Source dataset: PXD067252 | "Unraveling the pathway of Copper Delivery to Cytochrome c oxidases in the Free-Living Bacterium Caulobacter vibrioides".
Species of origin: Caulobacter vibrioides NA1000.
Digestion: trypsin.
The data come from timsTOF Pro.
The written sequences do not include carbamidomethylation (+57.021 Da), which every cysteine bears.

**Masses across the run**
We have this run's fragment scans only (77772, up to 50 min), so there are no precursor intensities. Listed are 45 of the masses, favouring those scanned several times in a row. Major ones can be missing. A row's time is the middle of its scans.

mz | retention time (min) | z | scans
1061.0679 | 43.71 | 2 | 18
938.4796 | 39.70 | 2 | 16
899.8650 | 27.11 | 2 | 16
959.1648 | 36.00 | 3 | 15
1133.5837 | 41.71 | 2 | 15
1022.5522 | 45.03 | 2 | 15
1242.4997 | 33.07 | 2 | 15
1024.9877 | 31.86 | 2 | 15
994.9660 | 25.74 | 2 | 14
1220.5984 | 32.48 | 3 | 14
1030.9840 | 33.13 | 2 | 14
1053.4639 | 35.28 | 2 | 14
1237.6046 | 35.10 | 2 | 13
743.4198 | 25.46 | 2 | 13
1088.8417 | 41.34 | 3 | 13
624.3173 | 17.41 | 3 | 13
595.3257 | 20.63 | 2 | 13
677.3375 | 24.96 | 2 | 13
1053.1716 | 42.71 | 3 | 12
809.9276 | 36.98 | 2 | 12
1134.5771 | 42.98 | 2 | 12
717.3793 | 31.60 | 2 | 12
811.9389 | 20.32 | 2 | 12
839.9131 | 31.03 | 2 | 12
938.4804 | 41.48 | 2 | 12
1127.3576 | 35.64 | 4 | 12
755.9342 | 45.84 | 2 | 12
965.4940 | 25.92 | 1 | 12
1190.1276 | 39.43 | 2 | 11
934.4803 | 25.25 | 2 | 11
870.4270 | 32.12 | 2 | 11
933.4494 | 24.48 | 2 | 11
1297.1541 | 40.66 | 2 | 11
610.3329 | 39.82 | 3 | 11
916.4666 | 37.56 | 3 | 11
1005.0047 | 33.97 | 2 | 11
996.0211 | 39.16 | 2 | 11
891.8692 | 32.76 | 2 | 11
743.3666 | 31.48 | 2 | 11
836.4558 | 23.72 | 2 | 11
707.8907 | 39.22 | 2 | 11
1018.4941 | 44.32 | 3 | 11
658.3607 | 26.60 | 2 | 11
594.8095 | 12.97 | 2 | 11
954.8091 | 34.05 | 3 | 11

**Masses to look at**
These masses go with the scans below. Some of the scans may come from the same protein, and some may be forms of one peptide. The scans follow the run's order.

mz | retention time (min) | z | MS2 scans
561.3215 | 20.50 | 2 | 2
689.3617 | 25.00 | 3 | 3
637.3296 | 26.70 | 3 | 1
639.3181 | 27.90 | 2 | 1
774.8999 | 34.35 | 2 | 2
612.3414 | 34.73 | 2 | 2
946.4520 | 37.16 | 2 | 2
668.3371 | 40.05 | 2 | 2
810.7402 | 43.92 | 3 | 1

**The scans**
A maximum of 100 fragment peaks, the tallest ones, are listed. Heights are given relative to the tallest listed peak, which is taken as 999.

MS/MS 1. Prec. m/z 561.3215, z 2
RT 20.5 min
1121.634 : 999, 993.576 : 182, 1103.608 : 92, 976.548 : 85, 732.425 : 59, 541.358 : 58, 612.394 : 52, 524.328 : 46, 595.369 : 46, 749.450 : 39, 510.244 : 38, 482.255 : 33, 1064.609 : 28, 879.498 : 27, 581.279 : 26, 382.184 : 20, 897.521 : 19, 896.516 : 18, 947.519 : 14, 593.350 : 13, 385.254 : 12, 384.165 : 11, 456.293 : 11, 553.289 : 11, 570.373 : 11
Likeliest peptide: GAPFHAPLRR
Confidence: 99%
Runners-up: n/a
Fragment annotation:
  541.358 y4
  612.394 y5 +A
  749.450 y6 +H
  896.516 y7 +F
  993.576 y8 +P
  1064.609 y9 +A
  510.244 b5
  581.279 b6 +A
  947.519 b9 +PLR
  524.328 y4-NH3
  595.369 y5-NH3
  732.425 y6-NH3
  879.498 y7-NH3
  976.548 y8-NH3
  553.289 a6
  1121.634 p
  382.184 internal-PFH
  897.521 y7 M+1

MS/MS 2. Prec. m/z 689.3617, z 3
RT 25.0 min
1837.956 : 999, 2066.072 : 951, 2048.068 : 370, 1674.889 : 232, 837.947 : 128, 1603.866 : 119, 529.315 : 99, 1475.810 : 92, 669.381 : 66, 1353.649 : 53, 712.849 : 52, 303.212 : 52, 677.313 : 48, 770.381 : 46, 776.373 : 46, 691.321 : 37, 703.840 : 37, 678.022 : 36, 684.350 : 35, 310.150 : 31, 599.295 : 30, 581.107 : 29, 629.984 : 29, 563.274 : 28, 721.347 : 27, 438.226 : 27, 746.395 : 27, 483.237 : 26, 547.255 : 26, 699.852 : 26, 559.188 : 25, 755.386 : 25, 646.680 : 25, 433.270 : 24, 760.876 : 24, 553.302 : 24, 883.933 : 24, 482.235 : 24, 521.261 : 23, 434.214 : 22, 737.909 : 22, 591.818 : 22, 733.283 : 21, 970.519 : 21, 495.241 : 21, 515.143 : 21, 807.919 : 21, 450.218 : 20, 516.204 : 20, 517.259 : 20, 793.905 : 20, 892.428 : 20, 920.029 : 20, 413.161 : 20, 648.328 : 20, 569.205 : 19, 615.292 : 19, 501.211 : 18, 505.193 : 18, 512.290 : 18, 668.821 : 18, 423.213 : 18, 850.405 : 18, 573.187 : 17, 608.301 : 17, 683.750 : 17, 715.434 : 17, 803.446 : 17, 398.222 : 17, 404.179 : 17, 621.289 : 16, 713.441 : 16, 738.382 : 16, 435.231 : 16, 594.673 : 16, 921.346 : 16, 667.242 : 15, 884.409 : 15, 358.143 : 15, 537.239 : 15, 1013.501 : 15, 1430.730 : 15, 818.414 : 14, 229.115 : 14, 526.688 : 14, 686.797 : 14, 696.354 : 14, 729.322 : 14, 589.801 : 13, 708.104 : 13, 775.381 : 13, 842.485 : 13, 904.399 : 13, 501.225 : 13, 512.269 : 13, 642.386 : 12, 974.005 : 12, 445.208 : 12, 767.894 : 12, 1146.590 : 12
Likeliest peptide: EVYAEHRPELEAIPEKR
Confidence: 99%
Runners-up: n/a
Fragment annotation:
  303.212 y2 +KR
  529.315 y4 +PE
  642.386 y5 +I
  713.441 y6 +A
  842.485 y7 +E
  669.381 y11(2+)
  737.909 y12(2+) +H
  1603.866 y13 +E
  1674.889 y14 +A
  837.947 y14(2+)
  1837.956 y15 +Y
  229.115 b2 +EV
  729.322 b6
  1353.649 b11
  677.313 b11(2+)
  712.849 b12(2+) +A
  512.290 y4-NH3
  793.905 y13-NH3(2+)
  445.208 b4-H2O
  434.214 b7-H2O(2+)
  483.237 b8-NH3(2+)
  547.255 b9-H2O(2+)
  668.821 b11-NH3(2+)
  703.840 b12-H2O(2+)
  760.876 b13-NH3(2+)
  2066.072 p
  423.213 internal-EHR
  501.211 internal-YAEH

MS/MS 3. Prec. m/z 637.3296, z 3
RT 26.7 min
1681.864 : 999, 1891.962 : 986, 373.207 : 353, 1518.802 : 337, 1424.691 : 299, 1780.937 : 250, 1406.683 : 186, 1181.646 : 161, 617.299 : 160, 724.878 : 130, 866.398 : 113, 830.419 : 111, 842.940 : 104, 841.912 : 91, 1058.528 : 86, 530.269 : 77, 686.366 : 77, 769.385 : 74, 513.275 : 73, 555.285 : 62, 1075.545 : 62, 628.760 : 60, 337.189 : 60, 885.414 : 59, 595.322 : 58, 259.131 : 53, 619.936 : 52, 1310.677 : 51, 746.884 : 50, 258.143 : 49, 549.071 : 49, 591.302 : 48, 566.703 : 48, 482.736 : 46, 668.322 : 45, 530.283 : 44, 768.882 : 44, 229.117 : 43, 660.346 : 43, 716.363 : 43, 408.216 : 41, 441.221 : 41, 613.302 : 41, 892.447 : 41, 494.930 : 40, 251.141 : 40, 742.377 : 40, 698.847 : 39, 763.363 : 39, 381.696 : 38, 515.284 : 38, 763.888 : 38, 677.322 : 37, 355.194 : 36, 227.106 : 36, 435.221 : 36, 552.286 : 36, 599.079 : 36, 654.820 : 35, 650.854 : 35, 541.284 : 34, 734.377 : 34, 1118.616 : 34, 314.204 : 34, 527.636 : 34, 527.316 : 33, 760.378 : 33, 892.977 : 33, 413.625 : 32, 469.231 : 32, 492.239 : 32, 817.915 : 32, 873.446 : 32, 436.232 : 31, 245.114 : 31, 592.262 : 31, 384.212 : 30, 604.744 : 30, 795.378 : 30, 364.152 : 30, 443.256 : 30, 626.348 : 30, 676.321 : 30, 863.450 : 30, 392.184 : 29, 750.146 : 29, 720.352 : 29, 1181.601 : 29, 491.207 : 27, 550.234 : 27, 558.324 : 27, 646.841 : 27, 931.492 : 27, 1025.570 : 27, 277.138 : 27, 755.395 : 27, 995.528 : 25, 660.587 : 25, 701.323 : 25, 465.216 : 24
Relative to scan 2, this peptide measures about 156.10 Da lighter. The peaks in common include scan 2's b2 and b11(2+). Shifted by that mass: that scan's y14 to 1518.802 (y13 here), y15 to 1681.864 (y14 here).
Likeliest peptide: EVYAEHRPELEAIPEK
Confidence: 99%
Runners-up: n/a
Fragment annotation:
  373.207 y3 +PEK
  686.366 y6 +EAI
  1025.570 y9 +PEL
  513.275 y9(2+)
  1181.646 y10 +R
  1518.802 y13 +AEH
  1681.864 y14 +Y
  1780.937 y15 +V
  229.117 b2 +EV
  392.184 b3 +Y
  592.262 b5 +AE
  885.414 b7 +HR
  677.322 b11(2+)
  1424.691 b12 +A
  769.385 b13(2+) +I
  817.915 b14(2+) +P
  258.143 y2-H2O
  259.131 y2-NH3
  355.194 y3-H2O
  650.854 y11-H2O(2+)
  482.736 b8-H2O(2+)
  668.322 b11-H2O(2+)
  1406.683 b12-H2O
  760.378 b13-H2O(2+)
  364.152 internal-YAE
  469.231 internal-PELE

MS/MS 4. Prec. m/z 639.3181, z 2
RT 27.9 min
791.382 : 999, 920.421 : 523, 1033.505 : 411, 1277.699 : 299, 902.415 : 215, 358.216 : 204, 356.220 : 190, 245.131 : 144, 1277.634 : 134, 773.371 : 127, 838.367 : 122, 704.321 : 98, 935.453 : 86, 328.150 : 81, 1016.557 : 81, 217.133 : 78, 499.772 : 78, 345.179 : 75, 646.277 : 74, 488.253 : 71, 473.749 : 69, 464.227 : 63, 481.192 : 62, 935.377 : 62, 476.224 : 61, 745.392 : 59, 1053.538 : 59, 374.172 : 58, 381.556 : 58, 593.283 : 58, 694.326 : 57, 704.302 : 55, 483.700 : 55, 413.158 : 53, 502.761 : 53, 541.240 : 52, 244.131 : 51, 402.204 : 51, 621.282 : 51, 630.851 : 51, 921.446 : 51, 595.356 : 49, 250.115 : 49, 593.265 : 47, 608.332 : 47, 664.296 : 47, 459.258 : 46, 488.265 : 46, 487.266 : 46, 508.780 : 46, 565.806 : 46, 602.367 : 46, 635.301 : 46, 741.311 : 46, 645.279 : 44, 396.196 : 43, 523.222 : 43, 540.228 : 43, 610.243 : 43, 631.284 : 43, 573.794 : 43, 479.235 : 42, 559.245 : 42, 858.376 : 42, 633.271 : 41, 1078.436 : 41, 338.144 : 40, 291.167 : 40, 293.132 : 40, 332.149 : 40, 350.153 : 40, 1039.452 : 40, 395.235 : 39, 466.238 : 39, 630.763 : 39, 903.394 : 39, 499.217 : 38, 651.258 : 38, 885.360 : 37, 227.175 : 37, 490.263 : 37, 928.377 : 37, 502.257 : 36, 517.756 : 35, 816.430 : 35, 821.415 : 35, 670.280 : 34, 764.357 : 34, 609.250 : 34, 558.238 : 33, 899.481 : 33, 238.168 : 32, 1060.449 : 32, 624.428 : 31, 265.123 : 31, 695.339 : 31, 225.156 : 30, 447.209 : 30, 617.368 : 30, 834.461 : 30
Likeliest peptide: MLIEPTETESK
Confidence: 99%
Runners-up: n/a
Fragment annotation:
  464.227 y4
  593.283 y5 +E
  694.326 y6 +T
  791.382 y7 +P
  396.196 y7(2+)
  920.421 y8 +E
  1033.505 y9 +I
  573.794 y10(2+) +L
  245.131 b2 +ML
  358.216 b3 +I
  487.266 b4 +E
  345.179 y3-H2O
  447.209 y4-NH3
  773.371 y7-H2O
  902.415 y8-H2O
  903.394 y8-NH3
  217.133 a2
  1277.634 p
  227.175 internal-LI
  328.150 internal-EPT
  356.220 internal-LIE
  558.238 internal-PTETE

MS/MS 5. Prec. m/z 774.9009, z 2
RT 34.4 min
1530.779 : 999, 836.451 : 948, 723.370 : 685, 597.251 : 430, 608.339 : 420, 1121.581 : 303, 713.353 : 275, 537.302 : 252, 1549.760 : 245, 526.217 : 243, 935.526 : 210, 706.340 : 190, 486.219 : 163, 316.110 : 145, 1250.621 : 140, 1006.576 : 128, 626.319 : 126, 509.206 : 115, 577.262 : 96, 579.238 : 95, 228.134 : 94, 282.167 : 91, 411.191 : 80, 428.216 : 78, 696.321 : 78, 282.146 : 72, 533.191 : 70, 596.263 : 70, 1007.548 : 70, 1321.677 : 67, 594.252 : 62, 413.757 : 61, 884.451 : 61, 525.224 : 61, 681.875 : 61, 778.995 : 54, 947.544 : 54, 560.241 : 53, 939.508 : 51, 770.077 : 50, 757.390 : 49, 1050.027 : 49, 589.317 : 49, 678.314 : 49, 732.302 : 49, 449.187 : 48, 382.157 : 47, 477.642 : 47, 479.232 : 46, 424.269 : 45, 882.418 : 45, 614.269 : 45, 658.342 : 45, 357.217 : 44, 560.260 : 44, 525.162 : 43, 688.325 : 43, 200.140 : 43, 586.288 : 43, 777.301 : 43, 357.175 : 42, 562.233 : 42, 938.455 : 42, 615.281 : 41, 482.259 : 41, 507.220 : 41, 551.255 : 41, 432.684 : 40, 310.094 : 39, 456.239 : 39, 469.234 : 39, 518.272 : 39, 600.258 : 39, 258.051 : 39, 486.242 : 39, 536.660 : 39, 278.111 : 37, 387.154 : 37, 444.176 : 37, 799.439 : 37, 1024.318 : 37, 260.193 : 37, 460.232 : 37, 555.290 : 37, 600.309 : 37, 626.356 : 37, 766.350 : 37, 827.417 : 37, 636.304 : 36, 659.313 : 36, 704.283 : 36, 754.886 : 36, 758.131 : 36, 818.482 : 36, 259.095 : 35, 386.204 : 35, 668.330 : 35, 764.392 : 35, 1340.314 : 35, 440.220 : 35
Likeliest peptide: QVAEDAVLN[Deamidated]ANYIK
Confidence: 99%
Runners-up: n/a
Fragment annotation:
  260.193 y2 +IK
  537.302 y4 +NY
  608.339 y5 +A
  723.370 y6 +N[Deamidated]
  836.451 y7 +L
  935.526 y8 +V
  1006.576 y9 +A
  1121.581 y10 +D
  1250.621 y11 +E
  1321.677 y12 +A
  228.134 b2 +QV
  428.216 b4 +AE
  614.269 b6 +DA
  713.353 b7 +V
  706.340 y6-NH3
  282.146 b3-NH3
  411.191 b4-NH3
  525.224 b5-H2O
  526.217 b5-NH3
  596.263 b6-H2O
  597.251 b6-NH3
  696.321 b7-NH3
  200.140 a2
  278.111 internal-NY
  387.154 internal-AEDA

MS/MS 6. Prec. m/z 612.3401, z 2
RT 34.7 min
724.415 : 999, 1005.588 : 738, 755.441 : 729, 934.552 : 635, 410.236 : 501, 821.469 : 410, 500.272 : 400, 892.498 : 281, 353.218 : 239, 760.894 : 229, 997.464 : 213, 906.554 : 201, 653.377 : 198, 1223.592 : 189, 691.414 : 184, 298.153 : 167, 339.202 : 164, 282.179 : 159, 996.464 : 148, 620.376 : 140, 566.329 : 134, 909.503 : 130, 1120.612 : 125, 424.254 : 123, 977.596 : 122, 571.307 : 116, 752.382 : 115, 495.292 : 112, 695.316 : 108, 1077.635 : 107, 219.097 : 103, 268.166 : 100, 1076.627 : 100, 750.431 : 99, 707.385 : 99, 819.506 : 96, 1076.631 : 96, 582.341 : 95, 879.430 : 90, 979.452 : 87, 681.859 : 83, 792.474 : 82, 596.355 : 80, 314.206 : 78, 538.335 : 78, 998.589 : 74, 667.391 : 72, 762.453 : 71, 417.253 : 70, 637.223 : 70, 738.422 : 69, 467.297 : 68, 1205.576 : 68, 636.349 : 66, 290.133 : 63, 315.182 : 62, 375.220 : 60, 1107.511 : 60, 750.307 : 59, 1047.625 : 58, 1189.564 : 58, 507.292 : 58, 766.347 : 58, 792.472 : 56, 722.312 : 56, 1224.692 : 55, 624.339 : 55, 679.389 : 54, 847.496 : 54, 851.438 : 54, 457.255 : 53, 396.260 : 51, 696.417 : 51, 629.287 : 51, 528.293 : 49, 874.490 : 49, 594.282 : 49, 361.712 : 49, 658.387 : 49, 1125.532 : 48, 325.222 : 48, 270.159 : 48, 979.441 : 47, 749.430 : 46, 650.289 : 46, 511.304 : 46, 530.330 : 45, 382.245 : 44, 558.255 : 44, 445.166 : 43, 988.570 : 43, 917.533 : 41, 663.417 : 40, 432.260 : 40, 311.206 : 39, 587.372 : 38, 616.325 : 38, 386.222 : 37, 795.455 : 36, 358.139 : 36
Likeliest peptide: WKPVAAAPLAAE
Confidence: 99%
Runners-up: n/a
Fragment annotation:
  219.097 y2 +AE
  290.133 y3 +A
  500.272 y5 +PL
  571.307 y6 +A
  909.503 y10
  315.182 b2 +WK
  511.304 b4 +PV
  582.341 b5 +A
  653.377 b6 +A
  724.415 b7 +A
  821.469 b8 +P
  934.552 b9 +L
  1005.588 b10 +A
  1076.627 b11 +A
  624.339 y7-H2O
  298.153 b2-NH3
  636.349 b6-NH3
  707.385 b7-NH3
  917.533 b9-NH3
  988.570 b10-NH3
  696.417 a7
  906.554 a9
  977.596 a10
  268.166 internal-PVA
  282.179 internal-APL
  325.222 internal-KPV
  339.202 internal-PVAA
  353.218 internal-AAPL
  396.260 internal-KPVA
  507.292 internal-PVAAAP
  1077.635 b11 M+1
Likely interfering peptide: SILASNQDLHPQILER (3+, m/z 612.00): b3 314.206, y4 530.330, y5 658.387, y6 755.441, y7 892.498, y9 1120.612

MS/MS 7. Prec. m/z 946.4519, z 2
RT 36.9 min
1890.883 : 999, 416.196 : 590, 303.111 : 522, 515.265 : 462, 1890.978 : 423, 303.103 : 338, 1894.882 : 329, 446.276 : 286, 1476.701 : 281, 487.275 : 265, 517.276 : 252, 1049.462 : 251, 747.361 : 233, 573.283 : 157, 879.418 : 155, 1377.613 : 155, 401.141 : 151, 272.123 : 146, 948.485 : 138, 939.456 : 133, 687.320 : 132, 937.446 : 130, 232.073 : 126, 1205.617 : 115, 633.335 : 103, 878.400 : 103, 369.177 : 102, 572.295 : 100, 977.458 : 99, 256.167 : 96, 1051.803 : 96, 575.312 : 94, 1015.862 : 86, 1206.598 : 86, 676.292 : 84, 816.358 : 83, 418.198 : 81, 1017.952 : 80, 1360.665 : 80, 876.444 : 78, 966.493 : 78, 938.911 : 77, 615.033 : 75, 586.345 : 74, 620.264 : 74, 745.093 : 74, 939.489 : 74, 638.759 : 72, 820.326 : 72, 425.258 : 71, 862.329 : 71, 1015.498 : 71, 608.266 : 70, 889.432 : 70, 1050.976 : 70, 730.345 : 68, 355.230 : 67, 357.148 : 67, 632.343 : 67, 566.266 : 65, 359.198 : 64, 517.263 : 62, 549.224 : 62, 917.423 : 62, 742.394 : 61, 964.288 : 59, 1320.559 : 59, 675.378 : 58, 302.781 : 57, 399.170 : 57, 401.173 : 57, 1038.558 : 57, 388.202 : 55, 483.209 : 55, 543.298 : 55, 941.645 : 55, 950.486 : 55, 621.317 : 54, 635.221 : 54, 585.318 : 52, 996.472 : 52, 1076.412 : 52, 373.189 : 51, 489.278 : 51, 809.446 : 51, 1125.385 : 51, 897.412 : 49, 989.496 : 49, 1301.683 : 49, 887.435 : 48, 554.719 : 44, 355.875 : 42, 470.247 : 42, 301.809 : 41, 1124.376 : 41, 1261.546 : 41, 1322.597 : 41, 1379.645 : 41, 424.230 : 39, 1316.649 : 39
Likeliest peptide: CAALVGDEVVMDGEATVR
Confidence: 99%
Runners-up: n/a
Fragment annotation:
  446.276 y4
  575.312 y5 +E
  632.343 y6 +G
  747.361 y7 +D
  878.400 y8 +M
  977.458 y9 +V
  1377.613 y13
  1476.701 y14 +V
  232.073 b2 +CA
  303.111 b3 +A
  416.196 b4 +L
  515.265 b5 +V
  572.295 b6 +G
  687.320 b7 +D
  816.358 b8 +E
  730.345 y7-NH3
  897.412 b9-H2O
  996.472 b10-H2O
  388.202 a4
  937.446 p-H2O(2+)
  256.167 internal-AAL
  272.123 internal-VGD

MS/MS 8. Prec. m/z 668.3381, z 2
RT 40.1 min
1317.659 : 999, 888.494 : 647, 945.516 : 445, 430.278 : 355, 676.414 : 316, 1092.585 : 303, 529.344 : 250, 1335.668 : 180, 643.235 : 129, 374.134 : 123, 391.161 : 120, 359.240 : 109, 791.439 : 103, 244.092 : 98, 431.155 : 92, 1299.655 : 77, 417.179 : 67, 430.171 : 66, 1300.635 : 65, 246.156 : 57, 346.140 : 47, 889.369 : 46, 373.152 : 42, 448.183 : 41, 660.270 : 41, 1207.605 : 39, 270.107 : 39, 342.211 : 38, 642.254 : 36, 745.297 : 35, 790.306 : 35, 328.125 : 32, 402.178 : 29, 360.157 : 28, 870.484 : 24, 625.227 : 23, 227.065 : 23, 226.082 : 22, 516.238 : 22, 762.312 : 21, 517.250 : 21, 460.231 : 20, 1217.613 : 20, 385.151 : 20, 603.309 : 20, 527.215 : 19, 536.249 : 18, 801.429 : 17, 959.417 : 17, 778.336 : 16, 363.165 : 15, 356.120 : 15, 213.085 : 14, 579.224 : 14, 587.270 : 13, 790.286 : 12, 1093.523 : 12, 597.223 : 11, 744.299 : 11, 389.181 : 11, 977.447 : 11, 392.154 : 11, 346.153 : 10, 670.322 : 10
Likeliest peptide: QDFGPDFVALAR
Confidence: 99%
Runners-up: n/a
Fragment annotation:
  246.156 y2 +AR
  359.240 y3 +L
  430.278 y4 +A
  529.344 y5 +V
  676.414 y6 +F
  791.439 y7 +D
  888.494 y8 +P
  945.516 y9 +G
  1092.585 y10 +F
  1207.605 y11 +D
  244.092 b2 +QD
  391.161 b3 +F
  448.183 b4 +G
  342.211 y3-NH3
  870.484 y8-H2O
  226.082 b2-H2O
  227.065 b2-NH3
  373.152 b3-H2O
  374.134 b3-NH3
  430.171 b4-H2O
  431.155 b4-NH3
  642.254 b6-H2O
  643.235 b6-NH3
  790.306 b7-NH3
  889.369 b8-NH3
  959.417 b9-H2O
  363.165 a3
  1335.668 p
  213.085 internal-PD
  270.107 internal-GPD
  360.157 internal-PDF
  417.179 internal-DFGP

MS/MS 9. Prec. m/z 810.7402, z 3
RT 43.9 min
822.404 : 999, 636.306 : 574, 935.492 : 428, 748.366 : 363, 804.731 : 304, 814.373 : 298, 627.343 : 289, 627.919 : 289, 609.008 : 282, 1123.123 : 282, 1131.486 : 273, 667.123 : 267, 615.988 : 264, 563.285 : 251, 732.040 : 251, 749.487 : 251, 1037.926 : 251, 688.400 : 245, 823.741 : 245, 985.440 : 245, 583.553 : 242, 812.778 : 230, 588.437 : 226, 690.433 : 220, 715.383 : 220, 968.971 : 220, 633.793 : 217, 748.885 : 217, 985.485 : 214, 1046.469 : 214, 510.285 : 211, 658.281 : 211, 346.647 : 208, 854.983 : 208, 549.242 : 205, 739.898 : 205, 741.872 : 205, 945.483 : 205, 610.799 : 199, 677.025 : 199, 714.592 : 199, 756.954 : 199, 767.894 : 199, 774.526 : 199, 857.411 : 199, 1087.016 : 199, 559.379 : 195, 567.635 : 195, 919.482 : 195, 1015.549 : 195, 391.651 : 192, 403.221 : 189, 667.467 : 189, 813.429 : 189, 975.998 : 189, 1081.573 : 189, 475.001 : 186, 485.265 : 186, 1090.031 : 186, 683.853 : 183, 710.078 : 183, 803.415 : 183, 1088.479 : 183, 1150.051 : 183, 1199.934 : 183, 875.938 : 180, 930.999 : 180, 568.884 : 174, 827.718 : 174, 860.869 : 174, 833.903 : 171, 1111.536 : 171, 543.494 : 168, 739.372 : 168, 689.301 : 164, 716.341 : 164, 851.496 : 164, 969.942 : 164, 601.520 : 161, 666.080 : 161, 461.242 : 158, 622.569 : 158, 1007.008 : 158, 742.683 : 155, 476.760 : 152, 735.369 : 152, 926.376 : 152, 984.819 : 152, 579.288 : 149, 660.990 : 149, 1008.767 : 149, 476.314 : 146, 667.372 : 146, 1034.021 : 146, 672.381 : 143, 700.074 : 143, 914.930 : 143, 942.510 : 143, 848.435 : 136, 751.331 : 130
Likeliest peptide: MIGPHPTGGYILEELSVGMTAEK
Confidence: 90%
Runners-up: n/a
Fragment annotation:
  579.288 y5
  636.306 y6 +G
  735.369 y7 +V
  822.404 y8 +S
  935.492 y9 +L
  683.853 b13(2+)
  748.366 b14(2+) +E
  848.435 b16(2+) +LS
  716.341 b7-H2O
  739.372 b14-H2O(2+)
  804.731 p-H2O(3+)

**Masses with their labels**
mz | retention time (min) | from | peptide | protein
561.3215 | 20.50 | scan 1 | GAPFHAPLRR | gcvPB
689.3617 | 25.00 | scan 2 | EVYAEHRPELEAIPEKR | Carbonic anhydrase (A0A0H3CC78)
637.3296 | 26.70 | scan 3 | EVYAEHRPELEAIPEK | Carbonic anhydrase (A0A0H3CC78)
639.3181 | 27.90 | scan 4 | MLIEPTETESK | gcvPB
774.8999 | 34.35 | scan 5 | QVAEDAVLN[Deamidated]ANYIK | gcvPB
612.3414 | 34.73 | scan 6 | WKPVAAAPLAAE | gcvPB
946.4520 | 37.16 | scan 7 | CAALVGDEVVMDGEATVR | 3-hydroxybutyryl-CoA dehydratase (A0A0H3CC15)
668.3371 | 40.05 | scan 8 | QDFGPDFVALAR | Uncharacterized protein (A0A0H3C938)
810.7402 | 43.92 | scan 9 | MIGPHPTGGYILEELSVGMTAEK | 3-hydroxybutyryl-CoA dehydratase (A0A0H3CC15)

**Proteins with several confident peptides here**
- Scans 1, 4, 5 and 6: 4 peptides of Probable glycine dehydrogenase (decarboxylating) subunit 2 (gcvPB, Q9A354). These scans cover residues 379-392, 453-463, 490-499 and 513-524 of its 524 residues.
- Scans 2 and 3: 2 peptides of Carbonic anhydrase (CCNA_03684, A0A0H3CC78). These scans cover residues 123-139 of its 222 residues.
- Scans 7 and 9: 2 peptides of 3-hydroxybutyryl-CoA dehydratase (CCNA_03613, A0A0H3CC15). These scans cover residues 1-23 and 123-140 of its 150 residues.